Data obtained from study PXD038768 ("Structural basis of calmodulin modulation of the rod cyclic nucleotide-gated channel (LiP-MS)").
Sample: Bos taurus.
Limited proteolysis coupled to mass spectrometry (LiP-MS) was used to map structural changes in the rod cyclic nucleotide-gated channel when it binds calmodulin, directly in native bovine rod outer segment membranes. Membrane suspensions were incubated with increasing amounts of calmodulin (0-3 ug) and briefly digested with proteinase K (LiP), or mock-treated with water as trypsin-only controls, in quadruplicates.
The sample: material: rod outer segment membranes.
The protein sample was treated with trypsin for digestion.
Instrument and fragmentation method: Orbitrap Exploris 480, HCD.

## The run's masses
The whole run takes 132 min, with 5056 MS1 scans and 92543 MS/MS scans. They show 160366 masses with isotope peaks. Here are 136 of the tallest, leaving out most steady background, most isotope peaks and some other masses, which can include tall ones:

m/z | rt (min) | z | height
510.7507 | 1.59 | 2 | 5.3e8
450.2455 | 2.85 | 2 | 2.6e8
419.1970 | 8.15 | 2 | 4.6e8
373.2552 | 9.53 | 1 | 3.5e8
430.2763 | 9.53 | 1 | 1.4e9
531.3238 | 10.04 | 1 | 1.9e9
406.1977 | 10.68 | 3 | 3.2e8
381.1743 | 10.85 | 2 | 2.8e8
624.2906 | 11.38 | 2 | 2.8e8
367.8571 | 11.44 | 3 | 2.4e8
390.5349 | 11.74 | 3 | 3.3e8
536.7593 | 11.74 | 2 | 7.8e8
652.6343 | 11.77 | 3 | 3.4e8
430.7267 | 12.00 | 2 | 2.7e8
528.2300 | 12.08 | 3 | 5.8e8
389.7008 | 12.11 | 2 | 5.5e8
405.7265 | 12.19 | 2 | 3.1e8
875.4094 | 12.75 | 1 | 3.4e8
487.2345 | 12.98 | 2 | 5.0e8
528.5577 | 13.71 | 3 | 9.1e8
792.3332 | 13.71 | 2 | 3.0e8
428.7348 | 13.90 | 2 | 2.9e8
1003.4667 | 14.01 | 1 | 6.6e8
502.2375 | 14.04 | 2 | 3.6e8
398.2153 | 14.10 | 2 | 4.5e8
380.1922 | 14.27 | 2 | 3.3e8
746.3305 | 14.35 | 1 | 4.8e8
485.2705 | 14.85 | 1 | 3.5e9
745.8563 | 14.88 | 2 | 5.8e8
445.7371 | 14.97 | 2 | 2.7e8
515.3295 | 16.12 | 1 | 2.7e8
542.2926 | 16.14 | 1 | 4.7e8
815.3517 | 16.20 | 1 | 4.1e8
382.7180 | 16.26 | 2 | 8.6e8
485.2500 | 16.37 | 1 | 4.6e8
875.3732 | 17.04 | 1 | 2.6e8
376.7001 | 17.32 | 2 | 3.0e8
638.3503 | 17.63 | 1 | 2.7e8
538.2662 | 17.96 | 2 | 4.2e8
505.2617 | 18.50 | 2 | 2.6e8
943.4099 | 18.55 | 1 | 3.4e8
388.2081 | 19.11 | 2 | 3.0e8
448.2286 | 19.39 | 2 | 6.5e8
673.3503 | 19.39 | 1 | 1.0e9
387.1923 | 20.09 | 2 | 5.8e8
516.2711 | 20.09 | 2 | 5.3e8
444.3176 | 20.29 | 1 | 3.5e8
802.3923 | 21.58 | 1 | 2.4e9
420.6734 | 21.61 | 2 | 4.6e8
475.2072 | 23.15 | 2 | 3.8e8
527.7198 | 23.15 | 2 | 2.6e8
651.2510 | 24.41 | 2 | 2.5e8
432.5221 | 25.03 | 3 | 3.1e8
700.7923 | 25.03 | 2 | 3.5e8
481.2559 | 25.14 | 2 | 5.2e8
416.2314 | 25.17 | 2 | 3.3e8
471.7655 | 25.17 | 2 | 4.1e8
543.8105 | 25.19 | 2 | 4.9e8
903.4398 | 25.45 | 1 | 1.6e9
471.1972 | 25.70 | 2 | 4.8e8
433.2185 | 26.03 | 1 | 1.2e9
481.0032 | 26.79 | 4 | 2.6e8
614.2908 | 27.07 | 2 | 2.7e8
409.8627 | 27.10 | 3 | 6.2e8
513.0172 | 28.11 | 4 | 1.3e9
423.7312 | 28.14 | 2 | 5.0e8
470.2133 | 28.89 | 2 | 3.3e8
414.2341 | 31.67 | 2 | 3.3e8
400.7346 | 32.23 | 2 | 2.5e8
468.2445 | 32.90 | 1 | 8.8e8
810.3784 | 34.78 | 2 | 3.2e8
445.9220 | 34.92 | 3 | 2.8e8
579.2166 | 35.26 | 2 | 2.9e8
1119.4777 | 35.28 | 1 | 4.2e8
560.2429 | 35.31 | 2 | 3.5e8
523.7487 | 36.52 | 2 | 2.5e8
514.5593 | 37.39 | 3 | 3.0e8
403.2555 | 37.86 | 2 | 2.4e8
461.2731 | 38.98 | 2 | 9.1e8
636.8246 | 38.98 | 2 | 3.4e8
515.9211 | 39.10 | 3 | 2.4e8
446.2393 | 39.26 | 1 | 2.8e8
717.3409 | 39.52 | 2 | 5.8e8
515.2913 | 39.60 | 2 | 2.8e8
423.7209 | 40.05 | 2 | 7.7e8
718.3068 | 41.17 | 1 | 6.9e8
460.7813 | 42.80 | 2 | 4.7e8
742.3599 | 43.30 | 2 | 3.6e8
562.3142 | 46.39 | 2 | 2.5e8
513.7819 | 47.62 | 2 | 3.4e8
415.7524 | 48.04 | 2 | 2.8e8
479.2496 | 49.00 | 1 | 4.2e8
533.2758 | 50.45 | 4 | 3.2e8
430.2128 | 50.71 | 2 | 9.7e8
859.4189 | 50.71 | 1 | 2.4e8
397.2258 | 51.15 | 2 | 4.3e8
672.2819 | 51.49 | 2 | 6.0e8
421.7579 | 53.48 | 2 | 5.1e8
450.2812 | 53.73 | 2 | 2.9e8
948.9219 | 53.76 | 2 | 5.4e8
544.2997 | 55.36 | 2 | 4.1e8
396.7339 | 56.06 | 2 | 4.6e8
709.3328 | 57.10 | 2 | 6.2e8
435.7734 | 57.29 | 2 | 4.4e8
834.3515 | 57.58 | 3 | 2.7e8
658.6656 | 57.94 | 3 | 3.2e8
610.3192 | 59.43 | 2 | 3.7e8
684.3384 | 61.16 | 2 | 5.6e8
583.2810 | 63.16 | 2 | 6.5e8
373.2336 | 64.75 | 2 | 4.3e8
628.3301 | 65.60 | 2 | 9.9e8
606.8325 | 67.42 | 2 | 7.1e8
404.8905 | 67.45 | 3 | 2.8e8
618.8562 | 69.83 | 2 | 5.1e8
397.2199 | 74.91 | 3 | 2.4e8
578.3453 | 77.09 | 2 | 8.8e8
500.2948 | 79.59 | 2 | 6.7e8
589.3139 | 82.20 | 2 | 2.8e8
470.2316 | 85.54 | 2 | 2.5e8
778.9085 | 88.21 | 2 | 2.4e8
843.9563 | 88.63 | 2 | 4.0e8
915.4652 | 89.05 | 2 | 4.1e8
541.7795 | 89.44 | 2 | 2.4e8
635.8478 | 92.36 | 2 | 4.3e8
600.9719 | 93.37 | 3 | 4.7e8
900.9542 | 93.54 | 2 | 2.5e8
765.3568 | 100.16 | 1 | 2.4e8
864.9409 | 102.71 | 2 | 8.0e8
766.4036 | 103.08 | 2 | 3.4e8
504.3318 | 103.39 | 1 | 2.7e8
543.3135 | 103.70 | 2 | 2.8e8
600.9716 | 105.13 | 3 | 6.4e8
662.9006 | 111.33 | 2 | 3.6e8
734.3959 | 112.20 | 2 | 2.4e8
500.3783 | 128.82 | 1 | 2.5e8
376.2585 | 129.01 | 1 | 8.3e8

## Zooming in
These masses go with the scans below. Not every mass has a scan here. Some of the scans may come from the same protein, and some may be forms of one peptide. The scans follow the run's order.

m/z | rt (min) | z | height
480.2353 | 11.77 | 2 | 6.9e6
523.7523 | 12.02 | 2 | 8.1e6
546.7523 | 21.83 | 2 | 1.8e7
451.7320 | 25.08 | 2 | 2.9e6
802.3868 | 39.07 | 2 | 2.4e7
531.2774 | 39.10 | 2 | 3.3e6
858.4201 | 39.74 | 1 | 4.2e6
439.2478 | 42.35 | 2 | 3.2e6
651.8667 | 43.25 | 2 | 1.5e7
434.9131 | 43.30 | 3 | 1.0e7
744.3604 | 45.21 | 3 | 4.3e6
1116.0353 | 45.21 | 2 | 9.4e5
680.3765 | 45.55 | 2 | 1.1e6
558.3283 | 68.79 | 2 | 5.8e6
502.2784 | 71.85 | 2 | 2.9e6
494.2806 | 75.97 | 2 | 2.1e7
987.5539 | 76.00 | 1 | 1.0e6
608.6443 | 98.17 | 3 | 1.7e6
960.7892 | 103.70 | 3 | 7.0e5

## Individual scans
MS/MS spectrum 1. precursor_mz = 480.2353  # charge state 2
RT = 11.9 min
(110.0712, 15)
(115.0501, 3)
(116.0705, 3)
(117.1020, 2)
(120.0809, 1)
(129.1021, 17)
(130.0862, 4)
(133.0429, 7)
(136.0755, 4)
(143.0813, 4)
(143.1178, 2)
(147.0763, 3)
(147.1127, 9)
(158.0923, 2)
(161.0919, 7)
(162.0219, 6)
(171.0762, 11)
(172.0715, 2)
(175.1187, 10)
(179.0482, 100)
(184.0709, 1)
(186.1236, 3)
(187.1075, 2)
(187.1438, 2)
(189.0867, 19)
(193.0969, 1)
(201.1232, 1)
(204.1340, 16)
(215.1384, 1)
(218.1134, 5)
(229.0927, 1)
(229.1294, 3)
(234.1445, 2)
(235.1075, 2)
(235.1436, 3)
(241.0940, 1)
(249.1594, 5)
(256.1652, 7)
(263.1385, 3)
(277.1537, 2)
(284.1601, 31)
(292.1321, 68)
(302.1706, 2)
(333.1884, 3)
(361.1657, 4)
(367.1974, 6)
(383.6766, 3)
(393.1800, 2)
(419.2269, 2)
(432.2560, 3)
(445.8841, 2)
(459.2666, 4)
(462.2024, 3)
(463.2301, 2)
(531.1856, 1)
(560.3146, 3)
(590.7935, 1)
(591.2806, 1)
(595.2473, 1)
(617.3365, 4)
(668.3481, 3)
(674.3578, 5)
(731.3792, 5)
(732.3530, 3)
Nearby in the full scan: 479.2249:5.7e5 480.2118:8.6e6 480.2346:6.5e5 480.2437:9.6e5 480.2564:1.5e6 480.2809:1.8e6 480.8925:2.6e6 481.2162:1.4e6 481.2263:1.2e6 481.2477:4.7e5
Fragment ions:
- 175.12: y1
- 731.38: y9
- 674.36: y8
- 617.34: y7
- 333.19: y3
- 432.26: y4
- 229.13: y2-NH3
- 115.05: b2
- 560.31: y6
- 172.07: b3
- 158.09: y1-NH3
- 229.09: b4
Peptide call: GGGGGGGGAVSAR - highly likely, 90%

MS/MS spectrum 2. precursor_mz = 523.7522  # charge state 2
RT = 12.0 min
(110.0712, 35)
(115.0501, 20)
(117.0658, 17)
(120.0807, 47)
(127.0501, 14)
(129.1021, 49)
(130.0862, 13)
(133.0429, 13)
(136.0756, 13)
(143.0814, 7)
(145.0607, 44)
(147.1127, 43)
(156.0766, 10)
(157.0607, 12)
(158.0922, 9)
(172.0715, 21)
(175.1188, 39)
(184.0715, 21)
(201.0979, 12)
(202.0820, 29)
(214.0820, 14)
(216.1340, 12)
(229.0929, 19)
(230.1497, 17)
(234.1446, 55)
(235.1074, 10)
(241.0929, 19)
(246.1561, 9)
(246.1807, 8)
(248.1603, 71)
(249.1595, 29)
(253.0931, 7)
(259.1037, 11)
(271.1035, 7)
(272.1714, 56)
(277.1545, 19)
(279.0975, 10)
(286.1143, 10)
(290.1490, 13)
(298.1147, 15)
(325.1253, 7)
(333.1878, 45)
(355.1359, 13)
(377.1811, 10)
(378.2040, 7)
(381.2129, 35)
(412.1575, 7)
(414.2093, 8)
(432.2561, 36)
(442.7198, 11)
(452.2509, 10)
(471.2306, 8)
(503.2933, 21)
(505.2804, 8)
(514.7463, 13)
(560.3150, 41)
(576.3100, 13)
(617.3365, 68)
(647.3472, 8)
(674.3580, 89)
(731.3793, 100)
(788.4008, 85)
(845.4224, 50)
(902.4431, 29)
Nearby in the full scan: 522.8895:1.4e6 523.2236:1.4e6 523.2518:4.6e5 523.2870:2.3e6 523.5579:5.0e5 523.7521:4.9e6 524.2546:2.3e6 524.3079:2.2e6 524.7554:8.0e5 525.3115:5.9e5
Relative to scan 1, this peptide measures about 87.03 Da heavier. Recurring here: that scan's y1, y3, y4, y6, y7, y8 and y9. Moved by the same mass: scan 1's b2 to 202.08 (b3 here), b3 to 259.10 (b4 here).
Fragment ions:
- 731.38: y9
- 674.36: y8
- 788.40: y10
- 617.34: y7
- 845.42: y11
- 333.19: y3
- 145.06: b2
- 560.32: y6
- 175.12: y1
- 432.26: y4
- 902.44: y12
- 202.08: b3
- 172.07: GGG internal
- 184.07: b3-H2O
- 503.29: y5
- 115.05: GG internal
- 241.09: b4-H2O
- 229.09: GGGG internal
- 117.07: a2
- 298.11: b5-H2O
- 127.05: b2-H2O
- 514.75: parent-H2O 2+
- 355.14: b6-H2O
- 259.10: b4
- 442.72: y12-H2O 2+
- 158.09: y1-NH3
- 246.16: y2
- 414.21: y11-H2O 2+
- 471.23: y13-H2O 2+
- 412.16: b7-H2O
Peptide call: SGGGGGGGGAVSAR - almost certain, 99%

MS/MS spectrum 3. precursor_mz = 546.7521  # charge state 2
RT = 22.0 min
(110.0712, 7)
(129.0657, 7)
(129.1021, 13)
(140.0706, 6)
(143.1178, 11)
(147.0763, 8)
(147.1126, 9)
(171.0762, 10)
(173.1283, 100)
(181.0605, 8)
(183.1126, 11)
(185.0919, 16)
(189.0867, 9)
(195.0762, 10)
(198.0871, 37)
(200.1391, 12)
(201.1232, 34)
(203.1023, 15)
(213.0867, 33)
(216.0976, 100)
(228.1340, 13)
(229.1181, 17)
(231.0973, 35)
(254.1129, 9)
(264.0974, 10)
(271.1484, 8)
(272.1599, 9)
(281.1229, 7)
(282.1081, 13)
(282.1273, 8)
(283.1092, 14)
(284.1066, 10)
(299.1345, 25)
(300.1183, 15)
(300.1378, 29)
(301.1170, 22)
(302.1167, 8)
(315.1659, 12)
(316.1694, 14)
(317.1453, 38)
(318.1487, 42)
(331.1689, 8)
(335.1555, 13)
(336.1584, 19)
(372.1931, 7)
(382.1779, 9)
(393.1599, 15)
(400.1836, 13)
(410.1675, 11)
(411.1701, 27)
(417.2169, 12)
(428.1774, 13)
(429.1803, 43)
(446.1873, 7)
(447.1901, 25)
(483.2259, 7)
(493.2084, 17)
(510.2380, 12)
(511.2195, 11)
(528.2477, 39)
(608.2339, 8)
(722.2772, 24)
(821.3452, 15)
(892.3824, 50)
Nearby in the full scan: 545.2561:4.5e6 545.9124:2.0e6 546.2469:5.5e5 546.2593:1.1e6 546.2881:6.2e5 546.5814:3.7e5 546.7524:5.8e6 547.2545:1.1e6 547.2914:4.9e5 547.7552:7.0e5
Fragment ions:
- 173.13: a2
- 892.38: y8
- 201.12: b2
- 722.28: y6
- 493.21: y4
- 821.35: y7
- 129.10: y1-H2O
- 400.18: AVND internal
- 315.17: y3-H2O
- 200.14: y2-H2O
- 183.11: b2-H2O
- 272.16: b3
- 147.11: y1
- 608.23: y5
Peptide call: TVAVNDC(cam)DAK - almost certain, 99%

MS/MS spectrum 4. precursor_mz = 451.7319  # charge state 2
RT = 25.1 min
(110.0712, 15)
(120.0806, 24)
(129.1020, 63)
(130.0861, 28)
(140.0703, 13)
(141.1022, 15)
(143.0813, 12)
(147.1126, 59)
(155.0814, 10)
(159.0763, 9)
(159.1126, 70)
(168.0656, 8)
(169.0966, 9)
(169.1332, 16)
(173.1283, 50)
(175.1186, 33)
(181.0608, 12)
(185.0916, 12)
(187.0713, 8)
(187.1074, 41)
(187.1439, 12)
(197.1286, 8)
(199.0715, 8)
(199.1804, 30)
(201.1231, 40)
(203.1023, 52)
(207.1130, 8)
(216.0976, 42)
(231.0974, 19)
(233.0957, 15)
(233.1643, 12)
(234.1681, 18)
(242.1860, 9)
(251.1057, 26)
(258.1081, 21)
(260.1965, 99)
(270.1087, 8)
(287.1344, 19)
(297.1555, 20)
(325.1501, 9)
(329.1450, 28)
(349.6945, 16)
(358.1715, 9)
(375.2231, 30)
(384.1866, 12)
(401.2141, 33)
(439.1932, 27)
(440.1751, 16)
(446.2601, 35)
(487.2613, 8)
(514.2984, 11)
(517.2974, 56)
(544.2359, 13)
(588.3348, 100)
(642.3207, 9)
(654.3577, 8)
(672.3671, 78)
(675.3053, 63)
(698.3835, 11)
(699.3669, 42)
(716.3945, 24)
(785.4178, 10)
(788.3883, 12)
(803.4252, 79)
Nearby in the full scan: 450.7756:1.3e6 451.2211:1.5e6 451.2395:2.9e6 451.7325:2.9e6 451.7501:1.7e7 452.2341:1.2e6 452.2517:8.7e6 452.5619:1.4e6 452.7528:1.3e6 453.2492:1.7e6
Fragment ions:
- 672.37: y6
- 203.10: a2
- 401.21: y3
- 175.12: y1
- 287.13: y2-NH3
- 231.10: b2
- 384.19: y3-NH3
- 514.30: y4
- 270.11: b3-H2O
- 654.36: y6-H2O
Peptide call: TEGTLPER - highly likely, 95%
Probably mixed in: VSQAAADLK [z=2] - y1 147.11, b2 187.11, y2 260.20, y3 375.22, y4 446.26, y5 517.30, y6 588.33, y7 716.39, y8 803.43

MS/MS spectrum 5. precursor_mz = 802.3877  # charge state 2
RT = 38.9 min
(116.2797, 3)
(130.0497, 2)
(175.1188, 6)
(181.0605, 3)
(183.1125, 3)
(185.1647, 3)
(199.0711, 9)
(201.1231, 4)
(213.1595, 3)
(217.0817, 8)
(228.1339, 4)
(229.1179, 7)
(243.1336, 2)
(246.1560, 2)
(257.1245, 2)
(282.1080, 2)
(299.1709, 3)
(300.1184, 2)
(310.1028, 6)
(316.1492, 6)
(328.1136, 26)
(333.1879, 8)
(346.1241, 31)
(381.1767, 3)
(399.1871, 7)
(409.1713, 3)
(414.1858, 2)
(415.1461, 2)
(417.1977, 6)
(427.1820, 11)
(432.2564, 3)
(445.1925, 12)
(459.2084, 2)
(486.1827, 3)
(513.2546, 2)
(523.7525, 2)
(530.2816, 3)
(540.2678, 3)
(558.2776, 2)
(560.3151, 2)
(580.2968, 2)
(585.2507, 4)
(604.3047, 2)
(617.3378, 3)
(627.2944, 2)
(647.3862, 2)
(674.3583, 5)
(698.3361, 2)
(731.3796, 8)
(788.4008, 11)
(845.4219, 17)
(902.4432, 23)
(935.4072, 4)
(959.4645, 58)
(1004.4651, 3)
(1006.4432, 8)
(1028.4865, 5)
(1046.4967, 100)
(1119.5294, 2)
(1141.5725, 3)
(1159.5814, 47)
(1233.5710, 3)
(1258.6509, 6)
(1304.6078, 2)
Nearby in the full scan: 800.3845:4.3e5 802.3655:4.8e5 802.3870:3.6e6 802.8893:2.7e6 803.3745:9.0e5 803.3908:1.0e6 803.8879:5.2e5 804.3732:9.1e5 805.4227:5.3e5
Compared with scan 2, this peptide measures about 557.27 Da heavier. Shared peaks include that scan's y4, y6, y7, y8, y9, y10, y11 and y12.
Fragment ions:
- 1046.50: y14
- 959.46: y13
- 1159.58: y15
- 346.12: b3
- 328.11: b3-H2O
- 902.44: y12
- 845.42: y11
- 445.19: b4
- 427.18: b4-H2O
- 788.40: y10
- 199.07: b2-H2O
- 731.38: y9
- 217.08: b2
- 333.19: y3
- 229.12: EV internal
- 316.15: SEV internal
- 417.20: a4
- 1258.65: y16
- 175.12: y1
- 674.36: y8
- 1028.49: y14-H2O
- 201.12: LS internal
- 228.13: GAV internal
- 617.34: y7
- 1141.57: y15-H2O
- 530.28: a5
- 540.27: b5-H2O
- 183.11: LS-H2O internal
- 213.16: VL internal
- 432.26: y4
- 185.16: VL-CO internal
- 246.16: y2
- 558.28: b5
- 627.29: b6-H2O
- 523.75: y14 2+
- 560.32: y6
- 580.30: y15 2+
Peptide call: ESEVLSGGGGGGGGAVSAR - almost certain, 99%

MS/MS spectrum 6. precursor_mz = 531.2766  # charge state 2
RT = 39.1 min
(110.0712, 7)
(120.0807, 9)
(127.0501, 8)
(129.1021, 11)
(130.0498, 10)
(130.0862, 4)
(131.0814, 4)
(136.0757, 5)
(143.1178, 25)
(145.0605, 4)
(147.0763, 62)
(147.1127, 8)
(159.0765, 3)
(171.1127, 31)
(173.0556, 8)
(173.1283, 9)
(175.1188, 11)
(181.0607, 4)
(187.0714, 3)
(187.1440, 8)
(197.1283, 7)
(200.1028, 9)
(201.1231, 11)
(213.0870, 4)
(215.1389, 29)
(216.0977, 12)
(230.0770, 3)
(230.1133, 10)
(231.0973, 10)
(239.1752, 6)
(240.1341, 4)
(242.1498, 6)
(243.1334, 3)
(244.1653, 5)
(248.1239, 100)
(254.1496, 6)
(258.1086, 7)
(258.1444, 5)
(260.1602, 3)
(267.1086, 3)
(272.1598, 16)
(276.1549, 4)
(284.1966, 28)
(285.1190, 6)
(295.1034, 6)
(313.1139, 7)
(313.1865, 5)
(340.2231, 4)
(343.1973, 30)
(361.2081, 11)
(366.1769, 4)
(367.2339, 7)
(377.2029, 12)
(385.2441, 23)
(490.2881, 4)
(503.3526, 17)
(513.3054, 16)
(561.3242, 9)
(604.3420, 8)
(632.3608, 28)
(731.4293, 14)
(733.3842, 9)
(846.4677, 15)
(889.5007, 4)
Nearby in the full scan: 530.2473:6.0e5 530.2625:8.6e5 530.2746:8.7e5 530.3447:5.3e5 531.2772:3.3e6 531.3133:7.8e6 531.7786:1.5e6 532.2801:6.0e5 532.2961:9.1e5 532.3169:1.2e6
Fragment ions:
- 632.36: y6
- 272.16: y5-H2O 2+
- 731.43: y7
- 377.20: y3
- 129.10: y1-H2O
- 561.32: y5
- 147.11: y1
- 173.06: b2
- 313.11: b4-H2O
- 258.14: y2-H2O
- 145.06: a2
- 889.50: y9
- 276.15: y2
- 490.29: y4
- 130.09: y1-NH3
- 230.08: b3
Peptide call: GDGTVAAITEK - almost certain, 99%

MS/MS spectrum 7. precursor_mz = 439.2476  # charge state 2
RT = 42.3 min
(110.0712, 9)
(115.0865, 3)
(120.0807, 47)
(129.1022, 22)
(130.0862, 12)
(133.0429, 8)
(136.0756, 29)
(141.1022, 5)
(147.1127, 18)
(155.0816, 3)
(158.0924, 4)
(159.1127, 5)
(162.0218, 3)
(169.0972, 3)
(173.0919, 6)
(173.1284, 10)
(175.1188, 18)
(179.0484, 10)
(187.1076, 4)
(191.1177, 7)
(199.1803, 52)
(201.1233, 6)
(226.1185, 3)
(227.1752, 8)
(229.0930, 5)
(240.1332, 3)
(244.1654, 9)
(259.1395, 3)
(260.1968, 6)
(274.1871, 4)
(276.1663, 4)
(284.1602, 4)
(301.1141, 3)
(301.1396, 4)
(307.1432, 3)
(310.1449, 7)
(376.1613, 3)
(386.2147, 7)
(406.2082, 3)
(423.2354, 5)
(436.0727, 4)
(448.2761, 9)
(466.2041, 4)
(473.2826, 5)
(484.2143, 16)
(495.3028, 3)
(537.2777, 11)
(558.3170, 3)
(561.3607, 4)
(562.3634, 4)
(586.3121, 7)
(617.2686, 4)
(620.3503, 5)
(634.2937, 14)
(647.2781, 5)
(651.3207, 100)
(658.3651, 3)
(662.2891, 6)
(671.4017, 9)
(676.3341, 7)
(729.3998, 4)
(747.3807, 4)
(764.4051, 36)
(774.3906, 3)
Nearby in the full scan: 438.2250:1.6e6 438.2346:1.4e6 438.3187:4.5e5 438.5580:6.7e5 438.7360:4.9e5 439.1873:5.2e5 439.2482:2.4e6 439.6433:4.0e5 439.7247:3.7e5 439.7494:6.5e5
Fragment ions:
- 651.32: y5
- 199.18: a2
- 120.08: imm. F
- 764.41: y6
- 175.12: y1
- 634.29: y5-NH3
- 537.28: y4
- 227.18: b2
- 423.24: y3
- 229.09: NN internal
- 747.38: y6-NH3
- 158.09: y1-NH3
- 276.17: y2
- 376.16: NNF internal
- 406.21: y3-NH3
- 259.14: y2-NH3
Peptide call: IINNFTR - almost certain, 99%

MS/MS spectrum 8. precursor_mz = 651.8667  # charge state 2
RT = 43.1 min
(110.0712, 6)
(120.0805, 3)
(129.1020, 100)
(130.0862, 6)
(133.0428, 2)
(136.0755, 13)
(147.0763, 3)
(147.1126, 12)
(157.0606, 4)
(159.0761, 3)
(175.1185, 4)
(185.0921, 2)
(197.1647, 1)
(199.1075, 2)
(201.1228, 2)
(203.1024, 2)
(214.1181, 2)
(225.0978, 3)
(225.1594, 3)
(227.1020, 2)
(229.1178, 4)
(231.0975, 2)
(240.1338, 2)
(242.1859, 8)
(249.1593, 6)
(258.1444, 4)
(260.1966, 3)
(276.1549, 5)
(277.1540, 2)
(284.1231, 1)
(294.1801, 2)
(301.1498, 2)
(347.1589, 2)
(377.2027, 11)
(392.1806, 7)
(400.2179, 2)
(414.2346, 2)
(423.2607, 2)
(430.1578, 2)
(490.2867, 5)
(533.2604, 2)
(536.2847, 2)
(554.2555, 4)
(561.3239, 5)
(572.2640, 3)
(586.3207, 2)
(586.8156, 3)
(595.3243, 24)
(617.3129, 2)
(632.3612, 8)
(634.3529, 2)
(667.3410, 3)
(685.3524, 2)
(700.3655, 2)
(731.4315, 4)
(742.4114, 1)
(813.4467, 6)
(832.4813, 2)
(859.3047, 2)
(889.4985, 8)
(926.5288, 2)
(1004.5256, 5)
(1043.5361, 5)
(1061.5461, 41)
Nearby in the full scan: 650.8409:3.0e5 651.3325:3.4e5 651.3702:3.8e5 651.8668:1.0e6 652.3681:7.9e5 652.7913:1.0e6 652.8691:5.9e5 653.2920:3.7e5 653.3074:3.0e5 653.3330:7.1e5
Compared with scan 6, the neutral mass is about 241.18 Da heavier. Shared peaks include that scan's y1, y2, y3, y4, y5, y6, y7 and y9. Shifted by that mass: that scan's b2 to 414.23 (b4 here).
Fragment ions:
- 129.10: y1-H2O
- 1061.55: y11
- 595.32: y12 2+
- 147.11: y1
- 377.20: y3
- 242.19: b2
- 889.50: y9
- 632.36: y6
- 130.09: y1-NH3
- 813.45: b9
- 561.32: y5
- 490.29: y4
- 1043.54: y11-H2O
- 1004.53: y10
- 276.15: y2
- 258.14: y2-H2O
- 731.43: y7
- 225.16: b2-NH3
- 159.08: GT internal
- 586.82: y12-NH3 2+
- 586.32: y12-H2O 2+
- 203.10: TE-CO internal
- 301.15: KGD internal
- 414.23: b4
- 201.12: TV internal
- 926.53: b10
- 832.48: y8
- 231.10: TE internal
- 742.41: b8
Peptide call: LKGDGTVAAITEK - almost certain, 99%

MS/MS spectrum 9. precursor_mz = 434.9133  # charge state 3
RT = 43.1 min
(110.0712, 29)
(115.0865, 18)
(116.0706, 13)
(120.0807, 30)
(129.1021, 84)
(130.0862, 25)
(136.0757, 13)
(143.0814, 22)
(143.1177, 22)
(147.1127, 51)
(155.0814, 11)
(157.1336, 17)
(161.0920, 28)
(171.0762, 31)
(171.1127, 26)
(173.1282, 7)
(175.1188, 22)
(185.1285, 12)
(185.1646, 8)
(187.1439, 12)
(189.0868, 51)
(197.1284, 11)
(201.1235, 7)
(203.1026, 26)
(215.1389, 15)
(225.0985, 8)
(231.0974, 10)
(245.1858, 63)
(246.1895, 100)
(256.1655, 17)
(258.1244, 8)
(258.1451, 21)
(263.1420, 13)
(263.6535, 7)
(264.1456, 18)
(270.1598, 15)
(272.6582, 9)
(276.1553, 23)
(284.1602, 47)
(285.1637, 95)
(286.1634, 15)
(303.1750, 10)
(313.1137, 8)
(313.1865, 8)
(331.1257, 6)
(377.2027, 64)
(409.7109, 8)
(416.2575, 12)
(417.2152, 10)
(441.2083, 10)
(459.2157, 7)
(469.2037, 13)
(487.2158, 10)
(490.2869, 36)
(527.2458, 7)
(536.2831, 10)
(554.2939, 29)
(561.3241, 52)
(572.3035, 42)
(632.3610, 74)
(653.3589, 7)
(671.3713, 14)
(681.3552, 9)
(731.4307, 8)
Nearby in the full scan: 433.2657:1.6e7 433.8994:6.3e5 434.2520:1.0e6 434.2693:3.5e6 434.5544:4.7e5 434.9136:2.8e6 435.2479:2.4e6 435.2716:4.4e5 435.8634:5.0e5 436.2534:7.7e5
Same neutral mass as scan 8, at another charge and at about the same time. Shared peaks include that scan's y1, y2, y3, y4, y5, y6 and y7.
Fragment ions:
- 129.10: y1-H2O
- 632.36: y6
- 377.20: y3
- 561.32: y5
- 147.11: y1
- 572.30: b6
- 490.29: y4
- 554.29: b6-H2O
- 130.09: y1-NH3
- 276.16: y2
- 258.15: y2-H2O
- 256.17: AAI internal
- 671.37: b7
- 731.43: y7
- 653.36: b7-H2O
- 331.13: GDGT internal
Peptide call: LKGDGTVAAITEK - almost certain, 99%

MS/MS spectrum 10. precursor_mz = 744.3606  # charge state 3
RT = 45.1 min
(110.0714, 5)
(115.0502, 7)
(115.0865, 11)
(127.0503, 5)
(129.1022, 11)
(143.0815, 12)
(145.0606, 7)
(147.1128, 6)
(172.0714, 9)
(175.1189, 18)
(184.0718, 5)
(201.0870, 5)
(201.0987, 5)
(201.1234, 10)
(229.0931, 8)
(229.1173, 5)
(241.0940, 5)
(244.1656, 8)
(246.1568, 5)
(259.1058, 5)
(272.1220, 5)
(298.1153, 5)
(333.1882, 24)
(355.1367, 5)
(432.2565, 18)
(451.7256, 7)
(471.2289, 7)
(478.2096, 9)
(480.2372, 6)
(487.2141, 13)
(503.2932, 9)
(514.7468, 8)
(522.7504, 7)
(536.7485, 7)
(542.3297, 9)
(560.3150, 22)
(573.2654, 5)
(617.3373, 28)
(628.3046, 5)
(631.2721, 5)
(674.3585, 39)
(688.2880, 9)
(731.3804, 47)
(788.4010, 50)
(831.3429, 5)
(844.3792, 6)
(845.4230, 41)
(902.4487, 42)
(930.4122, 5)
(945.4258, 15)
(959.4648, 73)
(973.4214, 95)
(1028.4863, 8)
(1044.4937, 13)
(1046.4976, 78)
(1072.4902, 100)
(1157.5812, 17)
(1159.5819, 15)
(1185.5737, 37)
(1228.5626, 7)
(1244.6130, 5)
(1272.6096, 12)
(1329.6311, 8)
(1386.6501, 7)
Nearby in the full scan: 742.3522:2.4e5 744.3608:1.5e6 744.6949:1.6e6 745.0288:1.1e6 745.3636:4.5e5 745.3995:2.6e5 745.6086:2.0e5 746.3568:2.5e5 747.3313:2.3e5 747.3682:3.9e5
Against scan 5, this peptide measures about 627.30 Da heavier. Recurring here: scan 5's y8, y9, y10, y11, y12, y13, y14 and y15. Moved by the same mass: that scan's b2 to 844.38 (b8 here), b3 to 973.42 (b9 here), b4 to 1072.49 (b10 here), b5 to 1185.57 (b11 here).
Fragment ions:
- 1072.49: b10
- 973.42: b9
- 1046.50: y14
- 959.46: y13
- 788.40: y10
- 731.38: y9
- 902.45: y12
- 845.42: y11
- 674.36: y8
- 1185.57: b11
- 617.34: y7
- 333.19: y3
- 560.32: y6
- 175.12: y1
- 432.26: y4
- 1157.58: a11
- 1159.58: y15
- 945.43: a9
- 487.21: b9 2+
- 1044.49: a10
- 143.08: b2
- 1272.61: b12
- 115.09: a2
- 201.12: LS internal
- 478.21: b9-H2O 2+
- 503.29: y5
- 172.07: GGG internal
- 1329.63: b13
- 514.75: y14-H2O 2+
- 1028.49: y14-H2O
- 229.09: GGGG internal
- 536.75: b10 2+
- 115.05: GG internal
- 451.73: y12 2+
- 1386.65: b14
- 471.23: y13-H2O 2+
- 145.06: SG internal
- 480.24: y13 2+
- 844.38: b8
- 272.12: b3
- 628.30: b6
- 229.12: EV internal
- 1244.61: a12
- 246.16: y2
- 201.09: AE internal
- 259.11: SGGG internal
- 127.05: SG-H2O internal
Peptide call: AAEEARESEVLSGGGGGGGGAVSAR - almost certain, 99%

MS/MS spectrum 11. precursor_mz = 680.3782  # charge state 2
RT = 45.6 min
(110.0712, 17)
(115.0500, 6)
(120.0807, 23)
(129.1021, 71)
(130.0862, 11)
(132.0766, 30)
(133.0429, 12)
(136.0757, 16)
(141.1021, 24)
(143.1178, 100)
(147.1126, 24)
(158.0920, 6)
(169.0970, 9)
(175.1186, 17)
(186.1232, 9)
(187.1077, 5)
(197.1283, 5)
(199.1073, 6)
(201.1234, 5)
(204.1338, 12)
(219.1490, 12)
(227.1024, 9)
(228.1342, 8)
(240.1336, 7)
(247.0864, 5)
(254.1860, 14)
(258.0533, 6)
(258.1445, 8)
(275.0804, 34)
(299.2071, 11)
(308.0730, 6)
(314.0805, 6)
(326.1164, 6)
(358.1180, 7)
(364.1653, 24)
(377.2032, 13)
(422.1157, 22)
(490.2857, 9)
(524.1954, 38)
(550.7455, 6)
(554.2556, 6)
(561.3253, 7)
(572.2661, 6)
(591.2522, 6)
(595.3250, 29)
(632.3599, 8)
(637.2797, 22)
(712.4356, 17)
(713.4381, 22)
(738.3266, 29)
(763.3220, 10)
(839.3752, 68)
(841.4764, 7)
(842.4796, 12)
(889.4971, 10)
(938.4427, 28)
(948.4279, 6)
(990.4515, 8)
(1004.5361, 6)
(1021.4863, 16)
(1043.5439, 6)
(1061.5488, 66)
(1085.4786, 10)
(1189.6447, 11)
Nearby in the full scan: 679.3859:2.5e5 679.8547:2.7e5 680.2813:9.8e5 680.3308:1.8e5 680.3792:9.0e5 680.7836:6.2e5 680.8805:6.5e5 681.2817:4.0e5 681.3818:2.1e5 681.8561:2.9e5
Relative to scan 8, this peptide measures about 57.02 Da heavier. The peaks in common include scan 8's y3, y4, y5, y6, y9, y10, y11 and y12 2+. Moved by the same mass: that scan's b2 to 299.21.
Fragment ions:
- 143.12: a1
- 129.10: y1-H2O
- 1061.55: y11
- 595.33: y12 2+
- 147.11: y1
- 377.20: y3
- 299.21: b2
- 1189.64: y12
- 130.09: y1-NH3
- 889.50: y9
- 490.29: y4
- 258.14: y2-H2O
- 632.36: y6
- 561.33: y5
- 1004.54: y10
- 1043.54: y11-H2O
Peptide call: (cam)-LKGDGTVAAITEK - highly likely, 85%; something else - less likely, 15%

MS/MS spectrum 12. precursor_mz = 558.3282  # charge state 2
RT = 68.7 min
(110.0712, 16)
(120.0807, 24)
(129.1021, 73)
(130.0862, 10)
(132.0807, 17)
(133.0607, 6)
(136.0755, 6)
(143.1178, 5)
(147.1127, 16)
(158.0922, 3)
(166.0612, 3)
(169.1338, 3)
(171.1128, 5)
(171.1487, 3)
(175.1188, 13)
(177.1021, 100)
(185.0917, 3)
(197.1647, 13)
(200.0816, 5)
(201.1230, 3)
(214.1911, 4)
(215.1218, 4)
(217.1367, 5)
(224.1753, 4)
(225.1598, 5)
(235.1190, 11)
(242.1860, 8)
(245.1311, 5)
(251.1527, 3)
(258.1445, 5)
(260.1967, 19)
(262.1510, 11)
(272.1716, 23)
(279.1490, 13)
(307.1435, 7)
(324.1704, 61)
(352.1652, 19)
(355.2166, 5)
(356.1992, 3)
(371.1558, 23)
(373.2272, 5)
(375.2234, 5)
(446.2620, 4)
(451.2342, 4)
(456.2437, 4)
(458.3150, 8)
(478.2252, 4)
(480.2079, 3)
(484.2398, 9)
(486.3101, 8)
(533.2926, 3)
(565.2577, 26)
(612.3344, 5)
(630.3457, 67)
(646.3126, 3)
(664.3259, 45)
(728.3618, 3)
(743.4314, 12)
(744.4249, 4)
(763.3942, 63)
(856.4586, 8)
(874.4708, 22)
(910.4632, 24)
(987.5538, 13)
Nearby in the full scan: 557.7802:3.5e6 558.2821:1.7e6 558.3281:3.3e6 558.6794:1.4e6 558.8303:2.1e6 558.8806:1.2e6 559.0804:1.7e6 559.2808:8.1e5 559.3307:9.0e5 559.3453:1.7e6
Fragment ions:
- 129.10: y1-H2O
- 630.35: y6
- 371.16: PSAD internal
- 874.47: y8
- 260.20: y2
- 147.11: y1
- 987.55: y9
- 743.43: y7
- 130.09: y1-NH3
- 484.24: PSADL internal
- 486.31: b4
- 458.32: a4
- 856.46: b8
- 242.19: b2
- 612.33: y6-H2O
- 225.16: b2-NH3
- 258.14: y5-H2O 2+
- 373.23: b3
- 355.22: b3-H2O
- 375.22: y3
- 224.18: b2-H2O
- 214.19: a2
- 446.26: y4
- 533.29: y5
- 356.20: b3-NH3
Peptide call: KLMIPSADLK - almost certain, 99%

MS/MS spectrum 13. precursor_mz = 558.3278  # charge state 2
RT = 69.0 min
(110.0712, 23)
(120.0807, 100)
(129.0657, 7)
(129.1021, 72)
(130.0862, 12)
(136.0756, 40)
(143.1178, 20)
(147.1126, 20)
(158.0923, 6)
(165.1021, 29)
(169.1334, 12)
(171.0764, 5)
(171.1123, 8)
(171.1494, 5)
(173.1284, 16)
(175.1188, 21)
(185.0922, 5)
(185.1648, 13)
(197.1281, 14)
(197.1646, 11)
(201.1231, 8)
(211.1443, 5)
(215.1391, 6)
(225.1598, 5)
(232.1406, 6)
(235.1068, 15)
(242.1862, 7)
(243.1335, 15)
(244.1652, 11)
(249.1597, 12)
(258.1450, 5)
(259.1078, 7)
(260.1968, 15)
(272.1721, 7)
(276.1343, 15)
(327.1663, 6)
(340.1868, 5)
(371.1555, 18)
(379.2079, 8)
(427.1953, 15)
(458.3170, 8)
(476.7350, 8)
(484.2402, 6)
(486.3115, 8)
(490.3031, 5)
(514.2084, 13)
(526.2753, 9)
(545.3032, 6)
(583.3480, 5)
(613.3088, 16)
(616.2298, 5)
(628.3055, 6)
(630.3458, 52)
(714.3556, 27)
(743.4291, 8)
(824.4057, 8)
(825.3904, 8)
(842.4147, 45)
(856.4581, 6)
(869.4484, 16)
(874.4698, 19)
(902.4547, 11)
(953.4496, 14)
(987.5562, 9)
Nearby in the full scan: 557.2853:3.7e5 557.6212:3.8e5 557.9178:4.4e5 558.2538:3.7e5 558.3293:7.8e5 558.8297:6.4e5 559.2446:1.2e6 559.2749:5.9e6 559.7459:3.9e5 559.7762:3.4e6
The same precursor as scan 12 and at about the same time. The peaks in common include scan 12's b4, b8, y1, y2, y6, y7, y8 and y9.
Fragment ions:
- 129.10: y1-H2O
- 630.35: y6
- 147.11: y1
- 874.47: y8
- 260.20: y2
- 130.09: y1-NH3
- 987.56: y9
- 743.43: y7
- 458.32: a4
- 486.31: b4
- 242.19: b2
- 856.46: b8
- 258.15: y5-H2O 2+
- 225.16: b2-NH3
Peptide call: KLMIPSADLK - almost certain, 99%
Probably mixed in: FQQTSFFGR [z=2] - y1 175.12, y2 232.14, b2 276.13, y3 379.21, y4 526.28, y5 613.31, y6 714.36, y7 842.41

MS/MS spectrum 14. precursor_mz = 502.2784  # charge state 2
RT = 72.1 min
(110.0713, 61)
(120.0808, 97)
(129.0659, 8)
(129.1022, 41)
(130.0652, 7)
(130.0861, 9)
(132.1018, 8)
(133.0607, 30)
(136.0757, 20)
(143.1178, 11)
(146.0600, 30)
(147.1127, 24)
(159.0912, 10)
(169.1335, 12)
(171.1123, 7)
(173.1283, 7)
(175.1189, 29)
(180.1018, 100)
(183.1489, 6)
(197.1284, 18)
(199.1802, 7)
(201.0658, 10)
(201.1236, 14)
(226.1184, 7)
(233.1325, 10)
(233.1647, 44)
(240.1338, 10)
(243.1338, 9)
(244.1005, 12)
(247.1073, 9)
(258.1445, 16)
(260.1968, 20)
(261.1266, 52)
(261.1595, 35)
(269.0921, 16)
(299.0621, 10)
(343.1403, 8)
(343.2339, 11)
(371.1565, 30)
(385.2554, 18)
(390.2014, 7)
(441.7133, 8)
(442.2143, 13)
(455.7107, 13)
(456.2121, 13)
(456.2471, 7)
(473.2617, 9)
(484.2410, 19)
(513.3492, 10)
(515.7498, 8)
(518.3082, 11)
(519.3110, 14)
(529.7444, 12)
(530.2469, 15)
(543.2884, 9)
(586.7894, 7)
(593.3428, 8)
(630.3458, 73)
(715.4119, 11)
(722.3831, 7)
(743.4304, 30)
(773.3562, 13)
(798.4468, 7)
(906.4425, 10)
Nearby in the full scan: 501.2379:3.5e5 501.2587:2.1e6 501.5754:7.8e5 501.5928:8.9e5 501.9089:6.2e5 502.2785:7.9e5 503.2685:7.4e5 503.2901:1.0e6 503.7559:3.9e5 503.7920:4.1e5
Relative to scan 13, this peptide measures about 112.10 Da lighter. The peaks in common include that scan's y1, y2, y6 and y7.
Fragment ions:
- 630.35: y6
- 261.13: b2
- 129.10: y1-H2O
- 743.43: y7
- 147.11: y1
- 260.20: y2
- 197.13: b2-CH4SO
- 258.14: y5-H2O 2+
- 233.13: a2
- 130.09: y1-NH3
Peptide call: LM(ox)IPSADLK - almost certain, 99%

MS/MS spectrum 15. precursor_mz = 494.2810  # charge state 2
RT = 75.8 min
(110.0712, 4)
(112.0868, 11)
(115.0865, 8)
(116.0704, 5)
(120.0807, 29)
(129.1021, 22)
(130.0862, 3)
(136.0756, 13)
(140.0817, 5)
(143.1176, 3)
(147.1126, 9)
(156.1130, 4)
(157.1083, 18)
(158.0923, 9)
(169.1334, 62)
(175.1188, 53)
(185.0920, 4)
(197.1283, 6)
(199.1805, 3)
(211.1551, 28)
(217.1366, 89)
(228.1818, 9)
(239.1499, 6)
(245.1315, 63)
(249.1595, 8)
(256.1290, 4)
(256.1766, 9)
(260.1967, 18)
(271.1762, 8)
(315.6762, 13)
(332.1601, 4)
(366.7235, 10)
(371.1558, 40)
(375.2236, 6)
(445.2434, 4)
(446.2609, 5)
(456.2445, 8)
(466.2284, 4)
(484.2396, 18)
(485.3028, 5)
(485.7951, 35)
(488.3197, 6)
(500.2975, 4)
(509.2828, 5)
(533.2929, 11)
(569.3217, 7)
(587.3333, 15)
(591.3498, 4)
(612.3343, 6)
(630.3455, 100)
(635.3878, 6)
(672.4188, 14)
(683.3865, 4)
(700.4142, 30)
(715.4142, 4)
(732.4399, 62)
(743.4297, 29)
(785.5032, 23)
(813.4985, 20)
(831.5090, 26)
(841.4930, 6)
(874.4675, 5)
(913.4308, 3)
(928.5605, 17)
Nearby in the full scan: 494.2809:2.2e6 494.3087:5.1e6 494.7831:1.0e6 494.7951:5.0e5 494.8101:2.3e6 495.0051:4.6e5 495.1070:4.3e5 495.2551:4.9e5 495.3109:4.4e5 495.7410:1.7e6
Against scan 14, the neutral mass is about 15.99 Da lighter. Recurring here: scan 14's y1, y2, y6 and y7. Shifted by that mass: that scan's b2 to 245.13.
Fragment ions:
- 630.35: y6
- 217.14: a2
- 245.13: b2
- 371.16: PSAD internal
- 743.43: y7
- 129.10: y1-H2O
- 484.24: PSADL internal
- 260.20: y2
- 315.68: y6 2+
- 533.29: y5
- 147.11: y1
- 375.22: y3
- 612.33: y6-H2O
- 446.26: y4
- 874.47: y8
- 256.13: PSA internal
- 130.09: y1-NH3
Peptide call: LMIPSADLK - almost certain, 99%
Probably mixed in: RVPFSLLR [z=2] - y1 175.12, b2 256.18, y4 488.32, b4 500.30, b5 587.33, y5 635.39, b6 700.41, y6 732.44, b7 813.50, y7 831.51

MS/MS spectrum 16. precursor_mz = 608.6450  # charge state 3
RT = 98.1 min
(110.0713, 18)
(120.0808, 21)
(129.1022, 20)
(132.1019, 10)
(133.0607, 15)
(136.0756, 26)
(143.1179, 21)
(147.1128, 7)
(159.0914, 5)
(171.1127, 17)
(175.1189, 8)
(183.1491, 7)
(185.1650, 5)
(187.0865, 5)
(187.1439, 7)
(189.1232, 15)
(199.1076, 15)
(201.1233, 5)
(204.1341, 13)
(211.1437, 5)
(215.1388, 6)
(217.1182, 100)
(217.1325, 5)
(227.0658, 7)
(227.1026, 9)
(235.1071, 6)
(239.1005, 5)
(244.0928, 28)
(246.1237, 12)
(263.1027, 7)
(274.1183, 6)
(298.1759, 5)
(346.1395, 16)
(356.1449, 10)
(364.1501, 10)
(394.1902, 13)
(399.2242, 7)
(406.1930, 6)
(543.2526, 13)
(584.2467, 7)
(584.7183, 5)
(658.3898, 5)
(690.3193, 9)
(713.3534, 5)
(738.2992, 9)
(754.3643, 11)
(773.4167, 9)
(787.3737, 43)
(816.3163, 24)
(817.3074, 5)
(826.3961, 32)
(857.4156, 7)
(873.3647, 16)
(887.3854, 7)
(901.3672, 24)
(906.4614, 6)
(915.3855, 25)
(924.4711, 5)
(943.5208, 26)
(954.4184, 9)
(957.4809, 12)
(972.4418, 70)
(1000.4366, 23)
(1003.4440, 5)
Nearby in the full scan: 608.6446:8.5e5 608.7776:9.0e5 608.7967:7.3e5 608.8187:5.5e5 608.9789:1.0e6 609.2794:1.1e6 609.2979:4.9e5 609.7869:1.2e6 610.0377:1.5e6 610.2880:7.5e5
Fragment ions:
- 787.37: y7
- 120.08: imm. F
- 129.10: y1-H2O
- 110.07: imm. H
- 171.11: a2
- 199.11: b2
- 543.25: y5
- 394.19: y7 2+
- 204.13: y2
- 957.48: y9
- 754.36: b7
- 356.14: PEE internal
- 690.32: y6
- 147.11: y1
- 399.22: b4
- 584.25: PFHSD internal
- 406.19: y4
- 906.46: b9-H2O
- 924.47: b9
- 713.35: y13 2+
- 298.18: PLS internal
Peptide call: TPLSPEELGLPFHSDGK - almost certain, 99%

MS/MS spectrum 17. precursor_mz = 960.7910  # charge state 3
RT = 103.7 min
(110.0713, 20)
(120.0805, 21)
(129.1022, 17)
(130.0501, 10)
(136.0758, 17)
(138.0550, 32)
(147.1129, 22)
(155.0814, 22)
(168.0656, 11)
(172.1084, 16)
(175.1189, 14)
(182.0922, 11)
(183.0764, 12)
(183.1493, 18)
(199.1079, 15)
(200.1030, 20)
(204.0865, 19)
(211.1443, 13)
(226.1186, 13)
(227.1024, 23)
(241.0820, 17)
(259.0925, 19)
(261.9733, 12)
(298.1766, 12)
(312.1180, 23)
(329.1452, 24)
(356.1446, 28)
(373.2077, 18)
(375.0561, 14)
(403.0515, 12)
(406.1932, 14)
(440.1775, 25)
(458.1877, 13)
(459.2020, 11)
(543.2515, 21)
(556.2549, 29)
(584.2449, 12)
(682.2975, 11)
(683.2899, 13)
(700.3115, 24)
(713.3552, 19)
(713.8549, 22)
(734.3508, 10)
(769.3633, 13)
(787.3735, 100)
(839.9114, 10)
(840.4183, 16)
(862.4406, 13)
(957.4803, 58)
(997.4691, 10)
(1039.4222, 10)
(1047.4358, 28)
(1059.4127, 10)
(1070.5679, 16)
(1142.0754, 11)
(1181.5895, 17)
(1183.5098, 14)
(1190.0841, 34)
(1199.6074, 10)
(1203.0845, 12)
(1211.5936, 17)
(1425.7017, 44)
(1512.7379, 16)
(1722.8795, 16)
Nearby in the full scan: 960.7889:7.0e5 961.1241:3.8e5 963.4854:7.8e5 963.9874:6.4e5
Fragment ions:
- 787.37: y7
- 957.48: y9
- 1425.70: y13
- 356.14: EEP internal
- 440.18: b4-H2O
- 329.15: b3
- 227.10: EP internal
- 312.12: b3-NH3
- 713.85: y13 2+ isotope
- 147.11: y1
- 120.08: imm. F
- 543.25: y5
- 200.10: b2
- 110.07: imm. H
- 713.36: y13 2+
- 259.09: EE internal
- 183.15: PL-CO internal
- 1181.59: y11-H2O
- 241.08: EE-H2O internal
- 129.10: y1-H2O
- 1512.74: y14
- 1070.57: y10
- 172.11: a2
- 1722.88: y16
- 199.11: TP internal
- 406.19: y4
- 769.36: y7-H2O
- 458.19: b4
- 211.14: PL internal
- 584.24: PFHSD internal
- 298.18: PLS internal
- 183.08: b2-NH3
- 182.09: b2-H2O
- 1199.61: y11
Peptide call: QAEEPPC(cam)SRTPLSPEELGLPFHSDGK at M+2 - highly likely, 90%

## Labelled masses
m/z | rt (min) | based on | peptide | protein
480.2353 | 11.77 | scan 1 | GGGGGGGGAVSAR | SLC6A11
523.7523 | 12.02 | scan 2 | SGGGGGGGGAVSAR | SLC6A11
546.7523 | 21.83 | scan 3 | TVAVNDC(cam)DAK | SLC6A11
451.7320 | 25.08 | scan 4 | TEGTLPER | SLC6A11
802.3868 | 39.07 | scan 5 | ESEVLSGGGGGGGGAVSAR | SLC6A11
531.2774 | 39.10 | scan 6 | GDGTVAAITEK | SLC6A11
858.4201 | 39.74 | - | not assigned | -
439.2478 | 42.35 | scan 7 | IINNFTR | LANCL2
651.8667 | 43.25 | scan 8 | LKGDGTVAAITEK | SLC6A11
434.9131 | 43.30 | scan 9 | LKGDGTVAAITEK | SLC6A11
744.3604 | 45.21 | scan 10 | AAEEARESEVLSGGGGGGGGAVSAR | SLC6A11
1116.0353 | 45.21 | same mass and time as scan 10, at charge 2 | AAEEARESEVLSGGGGGGGGAVSAR | SLC6A11
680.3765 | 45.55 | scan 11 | (cam)-LKGDGTVAAITEK | SLC6A11
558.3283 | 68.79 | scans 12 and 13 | KLMIPSADLK | SLC6A11
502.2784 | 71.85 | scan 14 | LM(ox)IPSADLK | SLC6A11
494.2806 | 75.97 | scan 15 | LMIPSADLK | SLC6A11
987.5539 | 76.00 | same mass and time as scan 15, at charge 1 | LMIPSADLK | SLC6A11
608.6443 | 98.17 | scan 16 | TPLSPEELGLPFHSDGK | LANCL2
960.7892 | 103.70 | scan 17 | QAEEPPC(cam)SRTPLSPEELGLPFHSDGK at M+2 | LANCL2

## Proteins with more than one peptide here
- Scans 1, 2, 3, 4, 5, 6, 8, 9, 10, 11, 12, 13, 14 and 15: 10 peptides of Transporter (SLC6A11, E1BPI1). These scans cover residues 14-38, 574-581, 584-593 and 604-626 of its 630 residues.
- Scans 7, 16 and 17: 3 peptides of LanC-like protein 2 (LANCL2, A0AAF6DMH4). These scans cover residues 38-70 of its 451 residues.